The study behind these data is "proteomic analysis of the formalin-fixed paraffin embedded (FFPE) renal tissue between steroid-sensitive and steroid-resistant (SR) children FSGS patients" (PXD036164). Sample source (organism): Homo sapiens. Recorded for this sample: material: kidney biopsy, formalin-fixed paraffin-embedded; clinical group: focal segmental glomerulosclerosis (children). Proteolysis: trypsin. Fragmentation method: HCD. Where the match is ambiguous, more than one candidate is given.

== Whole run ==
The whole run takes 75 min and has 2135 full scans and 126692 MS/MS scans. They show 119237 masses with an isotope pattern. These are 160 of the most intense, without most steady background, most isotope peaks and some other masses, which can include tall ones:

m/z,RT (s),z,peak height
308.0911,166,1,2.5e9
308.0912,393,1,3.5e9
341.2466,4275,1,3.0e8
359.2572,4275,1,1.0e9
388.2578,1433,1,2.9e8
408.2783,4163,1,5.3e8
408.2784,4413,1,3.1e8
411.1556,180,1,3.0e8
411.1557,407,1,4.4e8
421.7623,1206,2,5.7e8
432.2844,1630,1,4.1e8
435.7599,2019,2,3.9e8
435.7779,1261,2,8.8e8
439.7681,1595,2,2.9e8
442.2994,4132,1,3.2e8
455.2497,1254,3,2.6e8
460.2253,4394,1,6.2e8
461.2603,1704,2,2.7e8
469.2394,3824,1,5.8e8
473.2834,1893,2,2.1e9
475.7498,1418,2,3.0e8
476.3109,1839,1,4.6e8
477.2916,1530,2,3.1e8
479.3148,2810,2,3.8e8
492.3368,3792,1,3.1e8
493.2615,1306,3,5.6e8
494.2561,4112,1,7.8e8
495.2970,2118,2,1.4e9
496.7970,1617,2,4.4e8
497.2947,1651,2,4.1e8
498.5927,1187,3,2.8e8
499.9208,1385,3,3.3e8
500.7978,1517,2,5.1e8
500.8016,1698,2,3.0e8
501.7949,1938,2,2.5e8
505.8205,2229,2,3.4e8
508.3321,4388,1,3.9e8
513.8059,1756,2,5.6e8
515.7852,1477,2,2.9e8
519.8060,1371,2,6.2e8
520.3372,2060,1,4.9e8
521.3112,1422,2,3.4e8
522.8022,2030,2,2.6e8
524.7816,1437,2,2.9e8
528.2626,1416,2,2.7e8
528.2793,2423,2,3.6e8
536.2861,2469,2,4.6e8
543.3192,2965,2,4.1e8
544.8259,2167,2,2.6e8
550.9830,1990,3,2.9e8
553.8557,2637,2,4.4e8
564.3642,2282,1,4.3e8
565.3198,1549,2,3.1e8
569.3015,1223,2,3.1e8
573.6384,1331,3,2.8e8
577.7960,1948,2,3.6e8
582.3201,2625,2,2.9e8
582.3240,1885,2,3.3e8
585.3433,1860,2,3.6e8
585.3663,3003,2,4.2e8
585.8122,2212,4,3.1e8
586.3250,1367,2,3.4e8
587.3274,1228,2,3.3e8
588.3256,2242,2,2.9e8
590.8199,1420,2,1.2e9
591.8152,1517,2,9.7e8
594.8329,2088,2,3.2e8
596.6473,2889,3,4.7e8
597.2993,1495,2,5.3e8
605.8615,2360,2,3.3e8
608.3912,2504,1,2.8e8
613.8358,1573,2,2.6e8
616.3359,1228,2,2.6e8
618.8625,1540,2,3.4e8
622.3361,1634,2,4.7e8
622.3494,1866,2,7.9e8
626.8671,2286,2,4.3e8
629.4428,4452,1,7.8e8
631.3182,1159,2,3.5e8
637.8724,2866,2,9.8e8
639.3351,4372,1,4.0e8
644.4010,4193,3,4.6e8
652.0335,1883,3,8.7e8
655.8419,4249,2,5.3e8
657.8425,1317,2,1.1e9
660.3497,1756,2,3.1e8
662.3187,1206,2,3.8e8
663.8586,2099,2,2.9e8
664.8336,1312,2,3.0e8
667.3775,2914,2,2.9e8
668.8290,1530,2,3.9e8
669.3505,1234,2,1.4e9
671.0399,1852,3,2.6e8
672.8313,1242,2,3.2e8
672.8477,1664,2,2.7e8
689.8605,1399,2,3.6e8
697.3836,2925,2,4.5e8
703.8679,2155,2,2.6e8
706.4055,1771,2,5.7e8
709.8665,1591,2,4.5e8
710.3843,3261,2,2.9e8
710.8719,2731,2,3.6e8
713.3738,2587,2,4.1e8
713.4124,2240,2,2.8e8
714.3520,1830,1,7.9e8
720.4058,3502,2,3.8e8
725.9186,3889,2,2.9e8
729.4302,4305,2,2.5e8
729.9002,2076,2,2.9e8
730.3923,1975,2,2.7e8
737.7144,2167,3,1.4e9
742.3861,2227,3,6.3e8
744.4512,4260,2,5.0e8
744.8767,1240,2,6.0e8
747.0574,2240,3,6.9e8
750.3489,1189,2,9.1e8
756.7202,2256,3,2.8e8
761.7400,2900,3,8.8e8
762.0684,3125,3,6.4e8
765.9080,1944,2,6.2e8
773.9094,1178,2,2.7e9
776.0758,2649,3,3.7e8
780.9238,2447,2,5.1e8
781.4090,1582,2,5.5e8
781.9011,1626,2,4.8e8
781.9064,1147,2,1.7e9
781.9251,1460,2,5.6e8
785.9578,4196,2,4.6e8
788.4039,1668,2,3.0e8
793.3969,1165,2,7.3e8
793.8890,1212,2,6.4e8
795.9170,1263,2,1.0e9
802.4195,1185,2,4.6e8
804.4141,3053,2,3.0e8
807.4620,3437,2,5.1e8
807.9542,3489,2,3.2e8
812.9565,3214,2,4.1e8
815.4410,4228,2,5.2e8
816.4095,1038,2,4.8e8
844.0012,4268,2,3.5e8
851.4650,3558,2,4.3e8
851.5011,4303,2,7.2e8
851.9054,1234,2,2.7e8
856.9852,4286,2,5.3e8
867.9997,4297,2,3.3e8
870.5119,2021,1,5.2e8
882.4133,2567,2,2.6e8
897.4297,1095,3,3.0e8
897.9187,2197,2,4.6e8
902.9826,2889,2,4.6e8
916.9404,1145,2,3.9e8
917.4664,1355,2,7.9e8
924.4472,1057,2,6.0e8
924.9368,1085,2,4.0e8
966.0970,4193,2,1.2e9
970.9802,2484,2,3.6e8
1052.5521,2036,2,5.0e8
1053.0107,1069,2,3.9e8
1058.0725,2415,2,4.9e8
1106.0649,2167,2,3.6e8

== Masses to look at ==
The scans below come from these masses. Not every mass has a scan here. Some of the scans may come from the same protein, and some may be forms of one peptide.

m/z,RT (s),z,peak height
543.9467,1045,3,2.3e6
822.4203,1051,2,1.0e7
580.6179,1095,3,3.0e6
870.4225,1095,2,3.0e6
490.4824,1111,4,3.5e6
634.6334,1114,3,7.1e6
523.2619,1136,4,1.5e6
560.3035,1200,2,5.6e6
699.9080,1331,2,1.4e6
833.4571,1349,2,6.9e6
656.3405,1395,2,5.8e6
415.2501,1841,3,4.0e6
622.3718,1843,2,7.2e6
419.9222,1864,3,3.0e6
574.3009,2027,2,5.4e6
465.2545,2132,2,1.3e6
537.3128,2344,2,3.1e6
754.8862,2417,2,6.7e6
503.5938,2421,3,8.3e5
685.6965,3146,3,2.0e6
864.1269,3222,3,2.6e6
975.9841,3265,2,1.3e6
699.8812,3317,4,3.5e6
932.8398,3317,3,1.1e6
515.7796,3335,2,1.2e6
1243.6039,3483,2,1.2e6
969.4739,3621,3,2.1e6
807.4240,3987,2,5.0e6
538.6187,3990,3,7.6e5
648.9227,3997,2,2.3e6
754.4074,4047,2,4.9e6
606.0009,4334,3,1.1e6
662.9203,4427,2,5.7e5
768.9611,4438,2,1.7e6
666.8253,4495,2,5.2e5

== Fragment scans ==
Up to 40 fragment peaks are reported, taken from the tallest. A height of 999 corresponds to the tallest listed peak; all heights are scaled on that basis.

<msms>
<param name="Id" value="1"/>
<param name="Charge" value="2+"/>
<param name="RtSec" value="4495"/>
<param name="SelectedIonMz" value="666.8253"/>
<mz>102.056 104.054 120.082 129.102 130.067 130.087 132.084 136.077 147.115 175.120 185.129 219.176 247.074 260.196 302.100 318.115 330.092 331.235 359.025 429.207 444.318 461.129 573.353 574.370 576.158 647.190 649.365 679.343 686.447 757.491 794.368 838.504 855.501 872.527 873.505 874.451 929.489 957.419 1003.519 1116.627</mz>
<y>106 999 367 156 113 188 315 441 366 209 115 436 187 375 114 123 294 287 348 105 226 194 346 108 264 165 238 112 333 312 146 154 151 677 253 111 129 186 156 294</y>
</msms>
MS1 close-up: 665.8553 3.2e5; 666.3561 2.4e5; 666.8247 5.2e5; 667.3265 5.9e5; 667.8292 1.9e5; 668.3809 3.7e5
Labelled peaks: y1 = 147.115; y2 = 260.196; y3 = 331.235; y4 = 444.318; y5 = 573.353; y6 = 686.447; y7 = 757.491; b2 = 330.092; b3 = 461.129; b4 = 576.158; b5 = 647.190; y1-H2O = 129.102; y1-NH3 = 130.087; a2 = 302.100; AL internal = 185.129; MD internal = 247.074; imm(E) = 102.056; imm(M) = 104.054
Rank 1: C(+39.99)WMDALELALK
Match confidence: 75%
Source protein: Oxysterol-binding protein-related protein 8 (OSBPL8, Q9BZF1), if the peptide is right

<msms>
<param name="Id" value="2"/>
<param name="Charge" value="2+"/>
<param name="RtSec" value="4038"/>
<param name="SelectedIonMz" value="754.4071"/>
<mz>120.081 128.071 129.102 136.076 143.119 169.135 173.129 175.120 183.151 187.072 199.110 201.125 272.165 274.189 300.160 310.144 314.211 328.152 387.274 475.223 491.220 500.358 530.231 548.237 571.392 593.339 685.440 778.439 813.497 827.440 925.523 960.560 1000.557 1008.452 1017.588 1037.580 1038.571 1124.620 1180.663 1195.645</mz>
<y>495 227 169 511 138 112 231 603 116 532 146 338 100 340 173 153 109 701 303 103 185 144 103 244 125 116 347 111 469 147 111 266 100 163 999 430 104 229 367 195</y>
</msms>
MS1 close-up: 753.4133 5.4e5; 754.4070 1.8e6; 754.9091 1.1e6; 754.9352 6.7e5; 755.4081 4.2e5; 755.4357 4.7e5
Labelled peaks: y1 = 175.120; y2 = 274.189; y3 = 387.274; y4 = 500.358; y5 = 571.392; y6 = 685.440; y7 = 813.497; y8 = 960.560; y9 = 1017.588; y10 = 1180.663; b2 = 199.110; b3 = 328.152; b4 = 491.220; b5 = 548.237; b9 = 1008.452; y9-NH3 = 1000.557; b3-H2O = 310.144; b5-H2O = 530.231; a3 = 300.160; GE internal = 187.072; imm(F) = 120.081; imm(Y) = 136.076
Rank 1: (+27.99)-LGEYGFQNALIVR
Match confidence: 90%
Source protein: Albumin (ALB, P02769, Bos taurus), a common contaminant

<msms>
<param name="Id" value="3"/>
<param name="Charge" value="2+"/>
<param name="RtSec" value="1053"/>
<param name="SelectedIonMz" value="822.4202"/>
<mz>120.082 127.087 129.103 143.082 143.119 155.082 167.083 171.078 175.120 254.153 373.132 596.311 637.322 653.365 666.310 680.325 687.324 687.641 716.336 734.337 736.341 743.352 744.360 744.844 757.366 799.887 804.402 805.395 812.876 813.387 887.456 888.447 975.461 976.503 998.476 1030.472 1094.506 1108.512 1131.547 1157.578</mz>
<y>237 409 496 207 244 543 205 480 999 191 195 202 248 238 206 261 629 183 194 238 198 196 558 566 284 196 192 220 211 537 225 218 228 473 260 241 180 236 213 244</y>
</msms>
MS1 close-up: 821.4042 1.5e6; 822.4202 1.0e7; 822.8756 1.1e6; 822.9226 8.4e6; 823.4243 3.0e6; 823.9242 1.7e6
Labelled peaks: none
Rank 1: none found

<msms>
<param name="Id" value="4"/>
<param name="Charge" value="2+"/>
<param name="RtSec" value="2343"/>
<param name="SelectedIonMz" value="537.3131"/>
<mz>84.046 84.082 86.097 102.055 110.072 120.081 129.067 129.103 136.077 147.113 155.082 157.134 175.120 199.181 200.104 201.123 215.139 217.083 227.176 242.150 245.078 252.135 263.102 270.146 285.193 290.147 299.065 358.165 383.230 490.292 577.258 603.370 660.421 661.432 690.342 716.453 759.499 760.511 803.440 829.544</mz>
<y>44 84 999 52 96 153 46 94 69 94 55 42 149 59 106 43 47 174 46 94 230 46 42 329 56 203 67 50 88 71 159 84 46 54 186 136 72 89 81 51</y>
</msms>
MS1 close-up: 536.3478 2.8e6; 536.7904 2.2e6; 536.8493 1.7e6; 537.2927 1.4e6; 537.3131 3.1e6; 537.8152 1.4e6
Labelled peaks: y1 = 147.113; y4 = 490.292; y5 = 603.370; y6 = 716.453; y7 = 829.544; b2 = 245.078; b3 = 358.165; y1-H2O = 129.103; a2 = 217.083; IL-CO internal = 199.181; LT internal = 215.139; IL internal = 227.176; imm(E-H2O) = 84.046; imm(K-NH3) = 84.082; imm(L/I) = 86.097; imm(E) = 102.055
Rank 1: DEILLTLEK
Match confidence: 99%
Source protein: Mitochondrial-processing peptidase subunit alpha (PMPCA, Q10713)

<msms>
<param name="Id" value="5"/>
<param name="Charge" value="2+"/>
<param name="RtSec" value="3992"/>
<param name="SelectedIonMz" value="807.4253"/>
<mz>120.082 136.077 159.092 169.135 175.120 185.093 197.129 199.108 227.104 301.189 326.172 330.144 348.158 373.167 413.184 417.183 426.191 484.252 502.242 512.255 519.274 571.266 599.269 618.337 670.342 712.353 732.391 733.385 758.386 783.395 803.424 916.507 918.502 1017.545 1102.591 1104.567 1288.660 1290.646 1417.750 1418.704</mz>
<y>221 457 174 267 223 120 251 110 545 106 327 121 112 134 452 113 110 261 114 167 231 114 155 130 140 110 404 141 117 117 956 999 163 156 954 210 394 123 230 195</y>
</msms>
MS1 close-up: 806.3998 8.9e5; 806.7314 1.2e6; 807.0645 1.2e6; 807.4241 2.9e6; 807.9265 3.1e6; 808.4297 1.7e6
Labelled peaks: y1 = 175.120; y4 = 519.274; y5 = 618.337; y6 = 732.391; y7 = 803.424; y8 = 916.507; y9 = 1102.591; y10 = 1288.660; b2 = 197.129; b3 = 326.172; b4 = 512.255; y4-NH3 = 502.242; a2 = 169.135; PE-CO internal = 199.108; PE internal = 227.104; WW internal = 373.167; PEW internal = 413.184; PEWW internal = 599.269; PEWWL internal = 712.353; imm(W) = 159.092
Rank 1: VPEWWLANVAC(+57.02)LR
Match confidence: 99%
Source protein: Acyl-coenzyme A synthetase ACSM3, mitochondrial (ACSM3, Q53FZ2)

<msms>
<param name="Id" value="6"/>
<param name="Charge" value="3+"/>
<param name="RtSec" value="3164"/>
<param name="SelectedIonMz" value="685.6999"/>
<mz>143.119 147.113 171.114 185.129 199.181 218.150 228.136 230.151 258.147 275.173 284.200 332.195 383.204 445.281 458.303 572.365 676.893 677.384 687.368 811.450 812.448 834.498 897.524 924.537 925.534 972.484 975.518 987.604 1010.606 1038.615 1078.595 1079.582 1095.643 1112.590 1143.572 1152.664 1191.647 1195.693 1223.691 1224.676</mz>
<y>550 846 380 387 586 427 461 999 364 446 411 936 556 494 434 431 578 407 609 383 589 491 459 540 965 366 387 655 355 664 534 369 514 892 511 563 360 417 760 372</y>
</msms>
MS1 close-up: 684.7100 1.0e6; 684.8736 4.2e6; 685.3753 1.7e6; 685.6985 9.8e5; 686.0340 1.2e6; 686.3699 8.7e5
Labelled peaks: y1 = 147.113; y7 = 834.498; y9 = 1078.595; y10 = 1191.647; b2 = 171.114; b3 = 228.136; a2 = 143.119
Rank 1: LGGSLADSYLDEGFLLDK(+14.02)K
Match confidence: 25%
Next best: LGGSLADSYLDEGFLLD(+14.02)KK, probability 5%
Localization is not certain.
Source protein: T-complex protein 1 subunit beta (CCT2, P78371), if the peptide is right

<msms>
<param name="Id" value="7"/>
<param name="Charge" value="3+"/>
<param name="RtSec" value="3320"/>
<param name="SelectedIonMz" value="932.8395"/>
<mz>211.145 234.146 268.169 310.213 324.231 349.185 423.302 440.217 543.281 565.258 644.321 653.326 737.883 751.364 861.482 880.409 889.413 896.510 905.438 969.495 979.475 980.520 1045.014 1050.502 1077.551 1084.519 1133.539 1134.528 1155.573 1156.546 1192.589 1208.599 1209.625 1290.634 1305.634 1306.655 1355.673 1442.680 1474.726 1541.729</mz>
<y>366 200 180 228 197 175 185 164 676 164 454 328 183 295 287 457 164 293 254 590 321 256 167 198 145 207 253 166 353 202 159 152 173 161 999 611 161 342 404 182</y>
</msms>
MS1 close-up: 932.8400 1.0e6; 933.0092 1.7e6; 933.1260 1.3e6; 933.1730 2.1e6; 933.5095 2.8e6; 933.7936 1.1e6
Labelled peaks: y2 = 234.146; y13 = 1474.726; y13²⁺ = 737.883; y19²⁺ = 1045.014; b13 = 1209.625; b13-NH3 = 1192.589
Rank 1: GKPAVAALGDLTDLPTYEHIQTALSSK
Match confidence: 60%
Source protein: Mitochondrial-processing peptidase subunit alpha (PMPCA, Q10713), if the peptide is right

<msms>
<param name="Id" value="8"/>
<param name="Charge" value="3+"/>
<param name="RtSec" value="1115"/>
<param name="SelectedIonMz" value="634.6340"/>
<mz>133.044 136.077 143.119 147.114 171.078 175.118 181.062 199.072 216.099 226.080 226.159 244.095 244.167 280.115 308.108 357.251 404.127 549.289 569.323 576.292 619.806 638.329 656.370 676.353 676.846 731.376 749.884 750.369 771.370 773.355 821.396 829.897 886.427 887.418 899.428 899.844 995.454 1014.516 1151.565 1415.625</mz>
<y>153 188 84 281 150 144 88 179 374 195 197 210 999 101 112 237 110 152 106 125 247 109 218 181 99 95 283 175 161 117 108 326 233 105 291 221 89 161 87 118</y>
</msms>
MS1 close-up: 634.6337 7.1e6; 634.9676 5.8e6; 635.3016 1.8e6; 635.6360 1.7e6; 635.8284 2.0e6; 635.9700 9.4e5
Labelled peaks: y1 = 147.114; y2 = 244.167; y3 = 357.251; y5 = 569.323; y6 = 656.370; y8 = 886.427; y9 = 1014.516; y10 = 1151.565; y10²⁺ = 576.292; y11²⁺ = 619.806; y12²⁺ = 676.353; y13²⁺ = 749.884; y14²⁺ = 829.897; b2 = 244.095; b3 = 404.127; y14-NH3²⁺ = 821.396; b2-H2O = 226.080; a2 = 216.099; C(+57.02)F-CO internal = 280.115; C(+57.02)F internal = 308.108; imm(C(cam)) = 133.044
Rank 1: NEC(+57.02)FLSHKDDSPDLPK
Match confidence: 99%
Source protein: Albumin (ALB, P02769, Bos taurus), a common contaminant

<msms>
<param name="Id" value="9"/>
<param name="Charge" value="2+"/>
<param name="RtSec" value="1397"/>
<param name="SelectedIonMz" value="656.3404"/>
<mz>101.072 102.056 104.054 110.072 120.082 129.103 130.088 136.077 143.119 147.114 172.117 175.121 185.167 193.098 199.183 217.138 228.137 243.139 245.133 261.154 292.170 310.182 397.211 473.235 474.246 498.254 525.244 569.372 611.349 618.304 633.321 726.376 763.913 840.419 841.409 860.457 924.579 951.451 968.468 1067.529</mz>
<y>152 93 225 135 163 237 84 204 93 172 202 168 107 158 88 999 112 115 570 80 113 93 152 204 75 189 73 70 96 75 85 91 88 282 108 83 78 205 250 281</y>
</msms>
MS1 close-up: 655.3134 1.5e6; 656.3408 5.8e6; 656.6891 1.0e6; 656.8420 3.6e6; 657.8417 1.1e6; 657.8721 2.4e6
Labelled peaks: y1 = 147.114; y2 = 310.182; y3 = 397.211; y4 = 498.254; y5 = 611.349; y6 = 726.376; y7 = 840.419; y8 = 968.468; y9 = 1067.529; b2 = 245.133; y1-H2O = 129.103; y1-NH3 = 130.088; y2-H2O = 292.170; y8-NH3 = 951.451; a2 = 217.138; VQ internal = 228.137; imm(Q) = 101.072; imm(M) = 104.054; imm(Y) = 136.077
Rank 1: MLVQNDITSYK
Match confidence: 99%
Source protein: Acyl-coenzyme A synthetase ACSM3, mitochondrial (ACSM3, Q53FZ2)

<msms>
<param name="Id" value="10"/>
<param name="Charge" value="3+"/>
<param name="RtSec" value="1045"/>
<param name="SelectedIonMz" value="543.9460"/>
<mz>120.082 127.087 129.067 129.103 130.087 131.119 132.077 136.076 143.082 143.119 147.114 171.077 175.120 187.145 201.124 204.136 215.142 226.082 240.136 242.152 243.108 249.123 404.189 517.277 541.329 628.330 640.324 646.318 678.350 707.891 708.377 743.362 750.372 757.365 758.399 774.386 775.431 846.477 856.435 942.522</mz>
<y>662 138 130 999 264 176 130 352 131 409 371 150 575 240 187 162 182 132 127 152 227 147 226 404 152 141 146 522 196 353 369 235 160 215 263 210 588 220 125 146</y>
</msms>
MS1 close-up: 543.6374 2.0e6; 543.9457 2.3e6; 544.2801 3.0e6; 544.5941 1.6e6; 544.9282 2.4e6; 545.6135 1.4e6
Labelled peaks: y1 = 175.120; y3 = 404.189; y4 = 517.277; y5 = 646.318; y6 = 774.386; b2 = 242.152; b5 = 628.330; b6 = 743.362; b7 = 856.435; y6-NH3 = 757.365; y12-NH3²⁺ = 750.372
Rank 1: LQEKEDLQELNDR
Match confidence: 99%
Source protein: Prelamin-A/C (LMNA, P02545)

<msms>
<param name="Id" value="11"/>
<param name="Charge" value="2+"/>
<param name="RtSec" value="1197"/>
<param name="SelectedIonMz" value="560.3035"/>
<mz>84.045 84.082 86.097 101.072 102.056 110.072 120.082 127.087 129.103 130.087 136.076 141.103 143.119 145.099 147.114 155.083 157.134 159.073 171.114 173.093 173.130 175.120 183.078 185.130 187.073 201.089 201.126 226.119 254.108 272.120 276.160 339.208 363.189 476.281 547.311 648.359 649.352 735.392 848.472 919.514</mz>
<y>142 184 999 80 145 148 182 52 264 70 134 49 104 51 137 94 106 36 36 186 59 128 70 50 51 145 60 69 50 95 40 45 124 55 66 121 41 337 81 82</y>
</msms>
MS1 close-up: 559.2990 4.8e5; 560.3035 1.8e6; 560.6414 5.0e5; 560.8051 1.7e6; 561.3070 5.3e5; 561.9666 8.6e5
Labelled peaks: y1 = 147.114; y2 = 276.160; y3 = 363.189; y5 = 547.311; y6 = 648.359; y7 = 735.392; y8 = 848.472; y9 = 919.514; b2 = 201.089; y1-H2O = 129.103; y1-NH3 = 130.087; b2-H2O = 183.078; a1 = 102.056; a2 = 173.093; AL-CO internal = 157.134; LS-CO internal = 173.130; AL internal = 185.130; LS internal = 201.126; imm(E-H2O) = 84.045; imm(K-NH3) = 84.082; imm(L/I) = 86.097
Rank 1: EAALSTALSEK
Match confidence: 99%
Source protein: Prelamin-A/C (LMNA, P02545)

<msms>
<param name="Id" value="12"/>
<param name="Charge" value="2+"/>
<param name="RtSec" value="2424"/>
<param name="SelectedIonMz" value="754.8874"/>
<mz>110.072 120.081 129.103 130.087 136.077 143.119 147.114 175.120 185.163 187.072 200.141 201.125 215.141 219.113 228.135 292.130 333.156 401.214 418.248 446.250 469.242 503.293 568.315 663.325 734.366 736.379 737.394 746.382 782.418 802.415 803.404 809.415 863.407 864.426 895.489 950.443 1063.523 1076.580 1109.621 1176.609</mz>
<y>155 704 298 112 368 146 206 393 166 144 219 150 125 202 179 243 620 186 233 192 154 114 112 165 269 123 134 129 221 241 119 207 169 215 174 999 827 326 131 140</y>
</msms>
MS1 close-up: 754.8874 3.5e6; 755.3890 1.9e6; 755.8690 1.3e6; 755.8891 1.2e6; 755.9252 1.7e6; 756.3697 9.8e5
Labelled peaks: y1 = 175.120; y4 = 503.293; y5 = 663.325; y6 = 734.366; y7 = 863.407; y8 = 950.443; y9 = 1063.523; y10 = 1176.609; b2 = 219.113; b3 = 333.156; NI-CO internal = 200.141; LS internal = 201.125; NI internal = 228.135; imm(F) = 120.081
Rank 1: FANILSEAC(+57.02)SLQR
Match confidence: 99%
Source protein: Acyl-coenzyme A synthetase ACSM3, mitochondrial (ACSM3, Q53FZ2)

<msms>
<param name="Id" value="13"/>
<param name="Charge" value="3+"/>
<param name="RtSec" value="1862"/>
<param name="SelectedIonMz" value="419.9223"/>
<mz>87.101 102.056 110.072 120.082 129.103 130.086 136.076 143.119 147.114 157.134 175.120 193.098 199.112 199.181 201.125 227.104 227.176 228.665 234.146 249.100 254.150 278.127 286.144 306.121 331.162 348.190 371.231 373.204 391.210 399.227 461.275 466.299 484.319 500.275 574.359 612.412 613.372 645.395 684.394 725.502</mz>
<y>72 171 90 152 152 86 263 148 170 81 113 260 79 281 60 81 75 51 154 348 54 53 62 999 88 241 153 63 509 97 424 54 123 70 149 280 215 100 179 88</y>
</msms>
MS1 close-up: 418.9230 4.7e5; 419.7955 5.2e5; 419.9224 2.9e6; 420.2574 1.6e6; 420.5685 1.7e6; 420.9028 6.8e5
Labelled peaks: y1 = 147.114; y2 = 234.146; y3 = 348.190; y4 = 461.275; y5 = 574.359; y6 = 645.395; b3 = 371.231; b4 = 484.319; b6 = 684.394; y1-H2O = 129.103; y1-NH3 = 130.086; y3-NH3 = 331.162; K(+14.02)DLE internal = 500.275; imm(E) = 102.056
Rank 1: LK(+14.02)DLEALLNSK
Match confidence: 70%
Next best: LKD(+14.02)LEALLNSK, probability 20%
Localization is not certain.
Source protein: Prelamin-A/C (LMNA, P02545)

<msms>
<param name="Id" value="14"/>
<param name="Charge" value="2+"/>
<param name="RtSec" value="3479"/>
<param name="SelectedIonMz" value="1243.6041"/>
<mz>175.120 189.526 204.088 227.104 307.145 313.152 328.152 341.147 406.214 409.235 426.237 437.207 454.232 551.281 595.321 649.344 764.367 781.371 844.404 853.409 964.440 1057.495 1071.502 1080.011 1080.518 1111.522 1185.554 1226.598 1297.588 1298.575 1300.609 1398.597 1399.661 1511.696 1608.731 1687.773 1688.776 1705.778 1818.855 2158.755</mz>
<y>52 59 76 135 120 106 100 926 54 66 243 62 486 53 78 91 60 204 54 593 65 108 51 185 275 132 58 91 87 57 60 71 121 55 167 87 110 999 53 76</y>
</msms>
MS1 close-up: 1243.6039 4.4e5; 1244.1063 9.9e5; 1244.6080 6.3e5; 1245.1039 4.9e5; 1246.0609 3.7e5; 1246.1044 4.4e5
Labelled peaks: y2 = 307.145; y3 = 406.214; y5 = 649.344; y6 = 764.367; y8 = 964.440; y9 = 1111.522; y11 = 1297.588; y12 = 1398.597; y13 = 1511.696; y14 = 1608.731; y15 = 1705.778; y15²⁺ = 853.409; y19²⁺ = 1080.011; b3 = 328.152; b7 = 781.371; y15-H2O = 1687.773; y15-NH3 = 1688.776; y15-H2O²⁺ = 844.404; y19-NH3²⁺ = 1071.502; PE internal = 227.104; PEN internal = 341.147; IPEN internal = 454.232; PENLP internal = 551.281; y19²⁺ M+1 = 1080.518
Rank 1: (+27.99)-DAIPENLPPLTADFAEDKDVC(+57.02)K
Match confidence: 55%
Source protein: Albumin (ALB, P02769, Bos taurus), a common contaminant, if the peptide is right

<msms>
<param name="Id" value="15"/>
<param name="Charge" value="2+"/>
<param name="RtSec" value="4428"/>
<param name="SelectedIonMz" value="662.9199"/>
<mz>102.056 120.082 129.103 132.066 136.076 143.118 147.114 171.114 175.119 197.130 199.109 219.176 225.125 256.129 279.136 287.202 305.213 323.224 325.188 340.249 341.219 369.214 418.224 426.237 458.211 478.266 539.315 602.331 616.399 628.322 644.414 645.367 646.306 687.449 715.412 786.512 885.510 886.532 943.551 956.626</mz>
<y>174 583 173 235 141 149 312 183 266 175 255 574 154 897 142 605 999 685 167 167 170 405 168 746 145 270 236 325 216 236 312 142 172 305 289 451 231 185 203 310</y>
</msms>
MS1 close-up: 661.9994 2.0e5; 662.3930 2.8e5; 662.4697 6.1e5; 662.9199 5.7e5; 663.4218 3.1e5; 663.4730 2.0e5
Labelled peaks: y1 = 147.114; y6 = 616.399; y7 = 687.449; y8 = 786.512; y10 = 956.626; b2 = 199.109; b3 = 256.129; b4 = 369.214; b5 = 426.237; b6 = 539.315; y1-H2O = 129.103; a2 = 171.114; a4 = 341.219
Rank 1: (+27.99)-GLGLGIVAGSLLVK
Match confidence: 90%
Source protein: Mannose-P-dolichol utilization defect 1 protein (MPDU1, O75352)

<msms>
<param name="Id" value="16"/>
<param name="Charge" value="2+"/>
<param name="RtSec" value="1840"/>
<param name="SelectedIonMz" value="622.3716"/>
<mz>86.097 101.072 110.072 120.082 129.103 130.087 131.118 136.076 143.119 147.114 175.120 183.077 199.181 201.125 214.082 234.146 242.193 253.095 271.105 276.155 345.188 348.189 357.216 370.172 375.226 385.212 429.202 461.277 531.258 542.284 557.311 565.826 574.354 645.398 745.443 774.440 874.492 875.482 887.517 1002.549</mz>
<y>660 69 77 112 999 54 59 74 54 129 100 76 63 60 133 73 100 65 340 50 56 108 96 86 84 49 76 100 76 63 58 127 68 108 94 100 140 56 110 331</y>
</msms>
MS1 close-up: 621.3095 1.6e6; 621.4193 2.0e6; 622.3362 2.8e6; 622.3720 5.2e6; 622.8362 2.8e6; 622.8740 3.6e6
Labelled peaks: y1 = 147.114; y2 = 234.146; y3 = 348.189; y4 = 461.277; y5 = 574.354; y6 = 645.398; y7 = 774.440; y8 = 887.517; y9 = 1002.549; y10²⁺ = 565.826; b3 = 357.216; y1-H2O = 129.103; y1-NH3 = 130.087; y10-NH3²⁺ = 557.311; DLEA internal = 429.202; imm(L/I) = 86.097
Rank 1: LKDLEALLNSK
Match confidence: 99%
Source protein: Prelamin-A/C (LMNA, P02545)

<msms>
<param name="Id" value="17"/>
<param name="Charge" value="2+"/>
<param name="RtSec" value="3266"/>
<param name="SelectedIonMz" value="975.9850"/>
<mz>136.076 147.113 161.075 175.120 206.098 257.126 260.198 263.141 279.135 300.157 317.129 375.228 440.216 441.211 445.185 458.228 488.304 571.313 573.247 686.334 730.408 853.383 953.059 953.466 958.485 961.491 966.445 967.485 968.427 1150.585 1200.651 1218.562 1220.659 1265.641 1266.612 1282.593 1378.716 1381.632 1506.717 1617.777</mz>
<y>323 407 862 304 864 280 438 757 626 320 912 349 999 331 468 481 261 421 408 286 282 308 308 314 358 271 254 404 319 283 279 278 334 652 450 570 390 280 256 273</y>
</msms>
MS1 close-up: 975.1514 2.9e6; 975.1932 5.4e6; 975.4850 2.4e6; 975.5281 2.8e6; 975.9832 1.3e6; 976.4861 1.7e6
Labelled peaks: y1 = 147.113; y2 = 260.198; y3 = 375.228; y4 = 488.304; y9 = 1150.585; y10 = 1265.641; y11 = 1378.716; b2 = 317.129; b3 = 445.185; b4 = 573.247; b5 = 686.334; y13-NH3 = 1617.777; a1 = 161.075; imm(Y) = 136.076
Rank 1: (+57.02)-MQQQLDEYQELLDIK
Match confidence: 75%
Source protein: Prelamin-A/C (LMNA, P02545), if the peptide is right

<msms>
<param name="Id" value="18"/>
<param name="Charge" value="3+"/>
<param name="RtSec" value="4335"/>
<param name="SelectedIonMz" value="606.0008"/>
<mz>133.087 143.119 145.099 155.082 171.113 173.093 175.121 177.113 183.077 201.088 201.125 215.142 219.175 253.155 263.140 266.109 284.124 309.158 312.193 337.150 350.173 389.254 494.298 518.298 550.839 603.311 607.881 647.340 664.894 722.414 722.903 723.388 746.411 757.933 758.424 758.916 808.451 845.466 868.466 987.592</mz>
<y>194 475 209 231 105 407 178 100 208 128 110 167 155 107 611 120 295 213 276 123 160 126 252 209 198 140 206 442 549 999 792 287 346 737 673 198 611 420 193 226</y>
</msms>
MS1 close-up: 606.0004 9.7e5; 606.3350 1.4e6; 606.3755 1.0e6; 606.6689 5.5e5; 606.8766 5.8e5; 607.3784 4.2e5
Labelled peaks: y1 = 175.121; y3 = 389.254; y4 = 518.298; y5 = 647.340; y6 = 746.411; y7 = 845.466; y8 = 987.592; y8²⁺ = 494.298; y9²⁺ = 550.839; y11²⁺ = 664.894; y12²⁺ = 722.414; y13²⁺ = 757.933; y14²⁺ = 808.451; b2 = 201.088; b2-H2O = 183.077; b3-H2O = 284.124; a2 = 173.093; LT internal = 215.142
Rank 1: EATADDLIK(+14.02)VVEELTR
Match confidence: 90%
Source protein: DNA damage-binding protein 1 (DDB1, Q16531)

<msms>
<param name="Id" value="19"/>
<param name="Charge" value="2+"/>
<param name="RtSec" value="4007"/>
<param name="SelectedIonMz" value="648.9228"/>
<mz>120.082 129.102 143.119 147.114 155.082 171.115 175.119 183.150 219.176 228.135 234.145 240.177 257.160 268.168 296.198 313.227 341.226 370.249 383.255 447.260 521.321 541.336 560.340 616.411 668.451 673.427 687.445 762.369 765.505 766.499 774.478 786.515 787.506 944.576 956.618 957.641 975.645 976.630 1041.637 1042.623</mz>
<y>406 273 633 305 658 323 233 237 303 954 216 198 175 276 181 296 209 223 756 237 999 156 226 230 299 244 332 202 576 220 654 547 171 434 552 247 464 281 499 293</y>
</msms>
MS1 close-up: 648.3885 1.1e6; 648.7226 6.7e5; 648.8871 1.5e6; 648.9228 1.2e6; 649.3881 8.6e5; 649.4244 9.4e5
Against scan 15, the neutral mass is about 27.99 Da lighter. The peaks in common include that scan's y1, y6, y7, y8 and y10. Moved by the same mass: scan 15's b2 to 171.115, b3 to 228.135, b4 to 341.226.
Labelled peaks: y1 = 147.114; y6 = 616.411; y7 = 687.445; y8 = 786.515; y10 = 956.618; b2 = 171.115; b3 = 228.135; b4 = 341.226; y1-H2O = 129.102; a2 = 143.119; a4 = 313.227
Rank 1: GLGLGIVAGSLLVK
Match confidence: 99%
Source protein: Mannose-P-dolichol utilization defect 1 protein (MPDU1, O75352)

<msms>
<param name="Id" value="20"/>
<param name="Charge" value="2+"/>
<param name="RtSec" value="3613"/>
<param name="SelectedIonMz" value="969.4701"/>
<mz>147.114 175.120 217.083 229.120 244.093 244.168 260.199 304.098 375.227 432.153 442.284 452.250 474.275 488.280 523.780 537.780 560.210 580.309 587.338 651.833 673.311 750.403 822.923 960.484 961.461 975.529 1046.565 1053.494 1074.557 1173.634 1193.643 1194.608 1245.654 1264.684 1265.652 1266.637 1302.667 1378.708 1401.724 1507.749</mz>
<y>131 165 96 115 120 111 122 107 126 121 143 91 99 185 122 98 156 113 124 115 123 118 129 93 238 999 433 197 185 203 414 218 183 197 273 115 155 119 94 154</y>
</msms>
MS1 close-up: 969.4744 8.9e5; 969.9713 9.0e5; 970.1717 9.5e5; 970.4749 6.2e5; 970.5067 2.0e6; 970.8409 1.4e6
Labelled peaks: y1 = 147.114; y2 = 260.199; y3 = 375.227; y10 = 1265.652; y11 = 1378.708; b2 = 304.098; b3 = 432.153; b4 = 560.210; b5 = 673.311
Rank 1: (+27.99)-M(+15.99)QQQLDEYQELLDIK
Match confidence: 40%
Source protein: Prelamin-A/C (LMNA, P02545), if the peptide is right

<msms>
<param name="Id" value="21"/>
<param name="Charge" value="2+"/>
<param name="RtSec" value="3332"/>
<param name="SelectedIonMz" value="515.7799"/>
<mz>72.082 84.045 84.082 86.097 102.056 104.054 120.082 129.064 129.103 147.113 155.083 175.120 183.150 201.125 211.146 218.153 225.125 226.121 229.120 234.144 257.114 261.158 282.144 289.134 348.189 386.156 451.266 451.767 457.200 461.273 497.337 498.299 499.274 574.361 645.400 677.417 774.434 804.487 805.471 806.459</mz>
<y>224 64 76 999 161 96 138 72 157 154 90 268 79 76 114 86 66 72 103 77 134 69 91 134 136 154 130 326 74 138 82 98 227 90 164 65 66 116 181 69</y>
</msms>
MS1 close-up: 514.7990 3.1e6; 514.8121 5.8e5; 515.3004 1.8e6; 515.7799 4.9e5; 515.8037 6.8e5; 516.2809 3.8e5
Relative to scan 16, this peptide measures about 213.18 Da lighter. Recurring here: that scan's y1, y2, y3, y4, y5, y6 and y7.
Labelled peaks: y1 = 147.113; y2 = 234.144; y3 = 348.189; y4 = 461.273; y5 = 574.361; y6 = 645.400; y7 = 774.434; b2 = 257.114; b3 = 386.156; b4 = 457.200; y1-H2O = 129.103; a2 = 229.120; imm(E-H2O) = 84.045; imm(K-NH3) = 84.082; imm(L/I) = 86.097; imm(E) = 102.056
Rank 1: (+27.99)-DLEALLNSK
Match confidence: 85%
Source protein: Prelamin-A/C (LMNA, P02545)

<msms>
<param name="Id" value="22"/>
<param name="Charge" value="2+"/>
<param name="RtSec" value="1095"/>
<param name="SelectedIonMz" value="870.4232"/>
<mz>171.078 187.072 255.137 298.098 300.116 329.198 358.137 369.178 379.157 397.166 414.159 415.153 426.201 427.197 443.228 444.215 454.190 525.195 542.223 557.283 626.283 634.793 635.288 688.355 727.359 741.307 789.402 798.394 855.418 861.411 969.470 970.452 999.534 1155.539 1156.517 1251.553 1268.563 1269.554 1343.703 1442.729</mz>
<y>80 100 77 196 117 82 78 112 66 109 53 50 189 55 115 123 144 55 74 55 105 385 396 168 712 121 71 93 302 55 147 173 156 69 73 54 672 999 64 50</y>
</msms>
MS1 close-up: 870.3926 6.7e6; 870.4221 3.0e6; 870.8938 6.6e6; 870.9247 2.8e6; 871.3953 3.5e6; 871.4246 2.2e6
Labelled peaks: y6 = 688.355; y7 = 789.402; y9 = 999.534; y14 = 1442.729; b2 = 298.098; b3 = 397.166; b7 = 741.307; y8-NH3²⁺ = 443.228; b3-H2O = 379.157; precursor-H2O²⁺ = 861.411
Rank 1: HC(+57.02)VSAGEPITPDVTEK
Match confidence: 90%
Source protein: Acyl-coenzyme A synthetase ACSM3, mitochondrial (ACSM3, Q53FZ2)

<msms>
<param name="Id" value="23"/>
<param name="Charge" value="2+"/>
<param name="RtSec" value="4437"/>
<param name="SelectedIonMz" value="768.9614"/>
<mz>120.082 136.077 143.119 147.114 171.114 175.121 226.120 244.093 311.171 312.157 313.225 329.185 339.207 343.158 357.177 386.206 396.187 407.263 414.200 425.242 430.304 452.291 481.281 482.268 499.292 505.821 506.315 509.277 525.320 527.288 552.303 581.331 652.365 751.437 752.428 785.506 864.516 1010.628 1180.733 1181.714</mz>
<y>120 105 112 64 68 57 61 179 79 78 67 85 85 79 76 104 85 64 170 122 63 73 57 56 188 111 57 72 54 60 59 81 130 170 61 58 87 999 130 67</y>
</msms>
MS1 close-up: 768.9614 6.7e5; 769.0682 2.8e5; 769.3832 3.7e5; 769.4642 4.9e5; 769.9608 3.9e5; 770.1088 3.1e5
Labelled peaks: y1 = 147.114; y4 = 430.304; y7 = 785.506; y9 = 1010.628; y9²⁺ = 505.821; y11 = 1180.733; b3 = 244.093; b4 = 357.177; b5 = 414.200; b6 = 527.288; b5-H2O = 396.187; b6-H2O = 509.277; a4 = 329.185; a5 = 386.206; a6 = 499.292; GL-CO internal = 143.119; GL internal = 171.114; PQ internal = 226.120; IPQ internal = 339.207; IPQL internal = 452.291; PQLLE internal = 581.331; PQLLEA internal = 652.365
Rank 1: ADGLGIPQLLEAVLK
Match confidence: 99%
Source protein: Fucose mutarotase (FUOM, A2VDF0)

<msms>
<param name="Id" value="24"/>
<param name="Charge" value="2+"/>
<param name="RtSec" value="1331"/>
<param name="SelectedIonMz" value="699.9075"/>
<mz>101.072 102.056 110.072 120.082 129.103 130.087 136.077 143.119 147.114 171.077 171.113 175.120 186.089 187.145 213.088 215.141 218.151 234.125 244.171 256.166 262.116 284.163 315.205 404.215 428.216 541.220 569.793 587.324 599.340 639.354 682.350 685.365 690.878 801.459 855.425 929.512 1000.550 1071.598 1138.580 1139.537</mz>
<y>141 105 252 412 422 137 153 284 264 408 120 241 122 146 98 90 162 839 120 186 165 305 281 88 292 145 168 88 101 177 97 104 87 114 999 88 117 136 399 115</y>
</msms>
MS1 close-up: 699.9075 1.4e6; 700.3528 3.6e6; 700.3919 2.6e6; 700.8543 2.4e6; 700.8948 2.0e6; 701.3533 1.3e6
Labelled peaks: y1 = 147.114; y2 = 218.151; y4 = 404.215; b2 = 186.089; y1-H2O = 129.103; y1-NH3 = 130.087; imm(Q) = 101.072; imm(E) = 102.056
Rank 1: GQVAK(+14.02)LEAALGEAK
Match confidence: 25%
Next best: GQVAKLE(+14.02)AALGEAK, probability 10%
Localization is not certain.
Source protein: Prelamin-A/C (LMNA, P02545), if the peptide is right

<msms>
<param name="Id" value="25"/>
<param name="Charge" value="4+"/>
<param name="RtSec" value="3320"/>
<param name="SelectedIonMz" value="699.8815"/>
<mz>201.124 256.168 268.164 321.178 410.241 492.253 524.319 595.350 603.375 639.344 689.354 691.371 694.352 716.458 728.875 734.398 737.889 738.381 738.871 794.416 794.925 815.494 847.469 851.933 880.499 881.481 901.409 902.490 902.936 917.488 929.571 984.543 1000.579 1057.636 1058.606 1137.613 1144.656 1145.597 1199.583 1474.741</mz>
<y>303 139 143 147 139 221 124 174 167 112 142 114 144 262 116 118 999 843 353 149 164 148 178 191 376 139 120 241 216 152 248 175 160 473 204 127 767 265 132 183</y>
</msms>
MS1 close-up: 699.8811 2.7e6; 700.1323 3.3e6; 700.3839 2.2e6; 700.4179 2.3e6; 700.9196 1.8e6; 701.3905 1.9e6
Labelled peaks: y3 = 321.178; y7 = 734.398; y9 = 984.543; y12²⁺ = 689.354; y13 = 1474.741; y13²⁺ = 737.889; y13³⁺ = 492.253; y14²⁺ = 794.416; y15²⁺ = 851.933; b6 = 524.319; b7 = 595.350; b10 = 880.499; y13-H2O²⁺ = 728.875; b22-H2O²⁺ = 1137.613; PAV internal = 268.164; PAVAA internal = 410.241; y14²⁺ M+1 = 794.925
Rank 1: GKPAVAALGDLTDLPTYEHIQTALSSK
Match confidence: 90%
Source protein: Mitochondrial-processing peptidase subunit alpha (PMPCA, Q10713)

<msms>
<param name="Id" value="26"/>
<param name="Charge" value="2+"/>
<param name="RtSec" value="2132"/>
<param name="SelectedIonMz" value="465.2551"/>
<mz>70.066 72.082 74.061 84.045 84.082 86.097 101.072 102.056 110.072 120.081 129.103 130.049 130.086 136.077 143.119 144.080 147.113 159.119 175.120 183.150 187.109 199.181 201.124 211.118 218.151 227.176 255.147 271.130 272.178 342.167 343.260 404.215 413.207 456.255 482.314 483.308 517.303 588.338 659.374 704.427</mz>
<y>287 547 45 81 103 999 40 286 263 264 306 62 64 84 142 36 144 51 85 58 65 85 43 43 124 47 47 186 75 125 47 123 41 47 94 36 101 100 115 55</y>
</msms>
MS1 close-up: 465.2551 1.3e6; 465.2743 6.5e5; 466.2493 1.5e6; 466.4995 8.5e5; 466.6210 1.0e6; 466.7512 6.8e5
Labelled peaks: y1 = 147.113; y2 = 218.151; y4 = 404.215; y5 = 517.303; y6 = 588.338; y7 = 659.374; b2 = 271.130; b3 = 342.167; b4 = 413.207; y1-H2O = 129.103; y1-NH3 = 130.086; y2-NH3 = 201.124; imm(E-H2O) = 84.045; imm(K-NH3) = 84.082; imm(L/I) = 86.097; imm(E) = 102.056
Rank 1: (+27.99)-LEAALGEAK
Match confidence: 90%
Source protein: Prelamin-A/C (LMNA, P02545)

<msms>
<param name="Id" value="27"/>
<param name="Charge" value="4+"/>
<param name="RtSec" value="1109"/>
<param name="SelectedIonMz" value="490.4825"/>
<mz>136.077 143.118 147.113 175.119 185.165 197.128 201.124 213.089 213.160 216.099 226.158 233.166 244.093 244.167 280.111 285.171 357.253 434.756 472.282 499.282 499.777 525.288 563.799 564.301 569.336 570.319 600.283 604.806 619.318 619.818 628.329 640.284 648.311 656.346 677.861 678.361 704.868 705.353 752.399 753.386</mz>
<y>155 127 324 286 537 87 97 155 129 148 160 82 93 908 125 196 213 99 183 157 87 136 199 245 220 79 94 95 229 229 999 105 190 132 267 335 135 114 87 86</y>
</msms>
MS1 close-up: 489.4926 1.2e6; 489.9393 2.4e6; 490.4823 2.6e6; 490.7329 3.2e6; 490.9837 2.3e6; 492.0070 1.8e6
Compared with scan 8, this peptide measures about 57.02 Da heavier. The peaks in common include scan 8's b2, y1, y2, y3 and y5. Moved by the same mass, divided by the ion's charge: scan 8's y10²⁺ to 604.806, y11²⁺ to 648.311, y12²⁺ to 704.868.
Labelled peaks: y1 = 147.113; y2 = 244.167; y3 = 357.253; y4 = 472.282; y5 = 569.336; y5²⁺ = 285.171; y10²⁺ = 604.806; y11²⁺ = 648.311; y12²⁺ = 704.868; b2 = 244.093; y2-H2O = 226.158; y7-H2O = 753.386; a2 = 216.099
Rank 1: NEC(+57.02)FLSH(+57.02)KDDSPDLPK
Match confidence: 60%
Next best: NEC(+57.02)FLSHKD(+57.02)DSPDLPK, probability 5%; NEC(+57.02)FLSHK(+57.02)DDSPDLPK, probability 5%
Localization is not certain.
Source protein: Albumin (ALB, P02769, Bos taurus), a common contaminant, if the peptide is right

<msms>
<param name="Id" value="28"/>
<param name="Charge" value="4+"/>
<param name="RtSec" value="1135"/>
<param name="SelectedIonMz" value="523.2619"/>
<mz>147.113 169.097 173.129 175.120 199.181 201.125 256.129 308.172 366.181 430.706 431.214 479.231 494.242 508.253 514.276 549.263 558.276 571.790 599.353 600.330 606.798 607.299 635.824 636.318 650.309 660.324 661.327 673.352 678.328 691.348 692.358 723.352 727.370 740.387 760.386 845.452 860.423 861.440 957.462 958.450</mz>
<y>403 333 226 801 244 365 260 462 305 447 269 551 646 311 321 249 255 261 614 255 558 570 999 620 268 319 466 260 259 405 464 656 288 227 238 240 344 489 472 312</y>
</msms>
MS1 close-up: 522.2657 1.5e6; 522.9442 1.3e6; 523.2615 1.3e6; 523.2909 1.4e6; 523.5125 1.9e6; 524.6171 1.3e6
Labelled peaks: y1 = 175.120; y4 = 508.253; y5 = 636.318; y6 = 723.352; y7²⁺ = 430.706; y8 = 957.462; y8²⁺ = 479.231; y10²⁺ = 558.276; y11²⁺ = 606.798; y12²⁺ = 650.309; b3 = 366.181; b4 = 494.242; b6 = 678.328; b18²⁺ = 958.450; y10-H2O²⁺ = 549.263; b6-H2O = 660.324; b8-H2O = 860.423; b8-NH3²⁺ = 431.214; b12-NH3²⁺ = 607.299; a2 = 201.125; PA internal = 169.097
Rank 1: DLHQPSLSPASPHSQGFER
Match confidence: 99%
Source protein: Oxysterol-binding protein-related protein 8 (OSBPL8, Q9BZF1)

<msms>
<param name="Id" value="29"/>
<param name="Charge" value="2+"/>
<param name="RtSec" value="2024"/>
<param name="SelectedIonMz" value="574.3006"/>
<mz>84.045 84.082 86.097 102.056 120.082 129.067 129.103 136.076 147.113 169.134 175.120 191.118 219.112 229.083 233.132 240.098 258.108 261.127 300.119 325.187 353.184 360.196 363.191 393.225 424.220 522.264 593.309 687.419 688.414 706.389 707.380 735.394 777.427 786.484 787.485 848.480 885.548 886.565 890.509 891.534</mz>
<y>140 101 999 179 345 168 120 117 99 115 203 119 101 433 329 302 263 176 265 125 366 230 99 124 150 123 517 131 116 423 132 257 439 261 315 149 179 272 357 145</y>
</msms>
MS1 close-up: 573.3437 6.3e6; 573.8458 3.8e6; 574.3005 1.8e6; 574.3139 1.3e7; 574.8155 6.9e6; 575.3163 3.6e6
Relative to scan 11, the neutral mass is about 27.99 Da heavier. The peaks in common include that scan's y1, y3, y7 and y8. Shifted by that mass: that scan's b2 to 229.083.
Labelled peaks: y1 = 147.113; y3 = 363.191; y7 = 735.394; y8 = 848.480; b2 = 229.083; b3 = 300.119; y1-H2O = 129.103; imm(E-H2O) = 84.045; imm(K-NH3) = 84.082; imm(L/I) = 86.097; imm(E) = 102.056
Rank 1: (+27.99)-EAALSTALSEK
Match confidence: 90%
Source protein: Prelamin-A/C (LMNA, P02545)

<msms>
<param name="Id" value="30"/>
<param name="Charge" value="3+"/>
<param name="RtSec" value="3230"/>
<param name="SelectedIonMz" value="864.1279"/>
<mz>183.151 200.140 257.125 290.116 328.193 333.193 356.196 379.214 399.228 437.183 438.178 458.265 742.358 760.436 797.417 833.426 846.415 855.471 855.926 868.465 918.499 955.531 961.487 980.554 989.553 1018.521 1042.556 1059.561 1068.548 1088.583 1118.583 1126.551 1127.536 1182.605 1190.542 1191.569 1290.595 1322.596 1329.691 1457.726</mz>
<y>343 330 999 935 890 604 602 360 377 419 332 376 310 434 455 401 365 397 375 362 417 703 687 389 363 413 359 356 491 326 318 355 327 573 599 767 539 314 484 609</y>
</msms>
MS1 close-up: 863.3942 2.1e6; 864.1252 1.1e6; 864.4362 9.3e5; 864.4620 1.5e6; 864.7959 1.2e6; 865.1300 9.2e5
Labelled peaks: y2 = 333.193; y8 = 955.531; y9 = 1042.556; y15²⁺ = 797.417; y18²⁺ = 961.487; y20²⁺ = 1068.548; b3 = 257.125; b4 = 356.196; b8 = 855.471; b13 = 1182.605; y20-H2O²⁺ = 1059.561
Rank 1: AGQVVTIWAAGAGATH(+57.02)SPPTDLVWK
Match confidence: 35%
Source protein: Prelamin-A/C (LMNA, P02545), if the peptide is right

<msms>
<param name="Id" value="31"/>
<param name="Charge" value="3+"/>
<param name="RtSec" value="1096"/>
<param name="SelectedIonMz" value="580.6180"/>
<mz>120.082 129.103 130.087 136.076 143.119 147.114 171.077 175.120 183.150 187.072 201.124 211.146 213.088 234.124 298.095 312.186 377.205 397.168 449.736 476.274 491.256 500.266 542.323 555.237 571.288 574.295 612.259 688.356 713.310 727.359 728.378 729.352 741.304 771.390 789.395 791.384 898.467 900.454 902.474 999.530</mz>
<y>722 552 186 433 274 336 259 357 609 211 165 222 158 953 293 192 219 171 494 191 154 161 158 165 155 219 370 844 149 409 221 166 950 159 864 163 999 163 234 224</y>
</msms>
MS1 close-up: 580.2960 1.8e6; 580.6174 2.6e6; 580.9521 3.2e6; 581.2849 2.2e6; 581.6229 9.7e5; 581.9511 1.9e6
The same neutral mass as scan 22, in a different charge state and at about the same time. Recurring here: that scan's b2, b3, b7, y6, y7 and y9.
Labelled peaks: y1 = 147.114; y3 = 377.205; y4 = 476.274; y6 = 688.356; y7 = 789.395; y8 = 902.474; y9 = 999.530; y9²⁺ = 500.266; b2 = 298.095; b3 = 397.168; b5 = 555.237; b6 = 612.259; b7 = 741.304; y1-H2O = 129.103; y1-NH3 = 130.087; y7-H2O = 771.390; a7 = 713.310
Rank 1: HC(+57.02)VSAGEPITPDVTEK
Match confidence: 99%
Source protein: Acyl-coenzyme A synthetase ACSM3, mitochondrial (ACSM3, Q53FZ2)

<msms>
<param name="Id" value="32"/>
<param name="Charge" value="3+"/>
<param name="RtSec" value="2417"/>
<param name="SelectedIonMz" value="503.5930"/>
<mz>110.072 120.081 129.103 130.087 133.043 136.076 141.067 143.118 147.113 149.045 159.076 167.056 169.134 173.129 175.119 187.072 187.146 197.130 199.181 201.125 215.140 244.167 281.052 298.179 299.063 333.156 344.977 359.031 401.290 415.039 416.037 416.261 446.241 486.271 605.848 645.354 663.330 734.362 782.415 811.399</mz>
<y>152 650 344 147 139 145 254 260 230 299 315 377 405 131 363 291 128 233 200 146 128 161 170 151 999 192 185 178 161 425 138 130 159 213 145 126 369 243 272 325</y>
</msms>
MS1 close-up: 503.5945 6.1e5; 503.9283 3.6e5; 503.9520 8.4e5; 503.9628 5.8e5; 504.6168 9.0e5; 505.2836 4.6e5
Same neutral mass as scan 12, in a different charge state and at about the same time. The peaks in common include that scan's b3, y1, y5 and y6.
Labelled peaks: y1 = 175.119; y3 = 416.261; y5 = 663.330; y6 = 734.362; b3 = 333.156; b4 = 446.241; y4-NH3 = 486.271; imm(F) = 120.081; imm(C(cam)) = 133.043
Rank 1: FANILSEAC(+57.02)SLQR
Match confidence: 99%
Source protein: Acyl-coenzyme A synthetase ACSM3, mitochondrial (ACSM3, Q53FZ2)

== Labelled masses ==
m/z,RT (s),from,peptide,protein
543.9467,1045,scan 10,LQEKEDLQELNDR,LMNA
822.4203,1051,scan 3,unknown,-
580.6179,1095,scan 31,HC(+57.02)VSAGEPITPDVTEK,ACSM3
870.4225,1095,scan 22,HC(+57.02)VSAGEPITPDVTEK,ACSM3
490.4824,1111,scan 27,NEC(+57.02)FLSH(+57.02)KDDSPDLPK (uncertain),"ALB of Bos taurus, a contaminant, if the peptide is right"
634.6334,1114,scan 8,NEC(+57.02)FLSHKDDSPDLPK,"ALB of Bos taurus, a contaminant"
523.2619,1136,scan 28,DLHQPSLSPASPHSQGFER,OSBPL8
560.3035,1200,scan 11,EAALSTALSEK,LMNA
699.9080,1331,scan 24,GQVAK(+14.02)LEAALGEAK (only a guess),"LMNA, if the peptide is right"
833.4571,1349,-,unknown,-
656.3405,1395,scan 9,MLVQNDITSYK,ACSM3
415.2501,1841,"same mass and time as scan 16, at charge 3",LKDLEALLNSK,LMNA
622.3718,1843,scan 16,LKDLEALLNSK,LMNA
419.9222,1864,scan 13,LK(+14.02)DLEALLNSK (site uncertain),LMNA
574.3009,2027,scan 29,(+27.99)-EAALSTALSEK,LMNA
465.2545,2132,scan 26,(+27.99)-LEAALGEAK,LMNA
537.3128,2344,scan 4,DEILLTLEK,PMPCA
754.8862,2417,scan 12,FANILSEAC(+57.02)SLQR,ACSM3
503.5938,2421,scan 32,FANILSEAC(+57.02)SLQR,ACSM3
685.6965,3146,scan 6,LGGSLADSYLDEGFLLDK(+14.02)K (only a guess),"CCT2, if the peptide is right"
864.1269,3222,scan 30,AGQVVTIWAAGAGATH(+57.02)SPPTDLVWK (only a guess),"LMNA, if the peptide is right"
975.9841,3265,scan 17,(+57.02)-MQQQLDEYQELLDIK (uncertain),"LMNA, if the peptide is right"
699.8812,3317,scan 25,GKPAVAALGDLTDLPTYEHIQTALSSK,PMPCA
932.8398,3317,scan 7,GKPAVAALGDLTDLPTYEHIQTALSSK (uncertain),"PMPCA, if the peptide is right"
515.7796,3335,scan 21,(+27.99)-DLEALLNSK,LMNA
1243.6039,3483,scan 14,(+27.99)-DAIPENLPPLTADFAEDKDVC(+57.02)K (uncertain),"ALB of Bos taurus, a contaminant, if the peptide is right"
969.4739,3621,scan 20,(+27.99)-M(+15.99)QQQLDEYQELLDIK (only a guess),"LMNA, if the peptide is right"
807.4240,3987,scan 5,VPEWWLANVAC(+57.02)LR,ACSM3
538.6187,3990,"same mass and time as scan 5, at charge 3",VPEWWLANVAC(+57.02)LR,ACSM3
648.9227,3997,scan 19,GLGLGIVAGSLLVK,MPDU1
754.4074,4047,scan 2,(+27.99)-LGEYGFQNALIVR,"ALB of Bos taurus, a contaminant"
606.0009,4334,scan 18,EATADDLIK(+14.02)VVEELTR,DDB1
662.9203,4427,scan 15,(+27.99)-GLGLGIVAGSLLVK,MPDU1
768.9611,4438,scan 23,ADGLGIPQLLEAVLK,FUOM
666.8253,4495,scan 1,C(+39.99)WMDALELALK (uncertain),"OSBPL8, if the peptide is right"

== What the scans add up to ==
- Scans 2 and 8: 2 peptides of Albumin (ALB, P02769, Bos taurus), a common contaminant. These scans cover residues 123-138 and 421-433 of its 607 residues. Scans 14 and 27 may belong here too.
- Scans 4 and 25: 2 peptides of Mitochondrial-processing peptidase subunit alpha (PMPCA, Q10713). These scans cover residues 127-135 and 487-513 of its 525 residues. Scan 7 may belong here too.
- Scans 5, 9, 12, 22, 31 and 32: 4 peptides of Acyl-coenzyme A synthetase ACSM3, mitochondrial (ACSM3, Q53FZ2). These scans cover residues 107-119, 130-142, 332-342 and 348-363 of its 586 residues.
- Scans 10, 11, 13, 16, 21, 26 and 29: 5 peptides of Prelamin-A/C (LMNA, P02545). These scans cover residues 29-41, 134-155 and 172-180 of its 664 residues. Scans 17, 20, 24 and 30 may belong here too.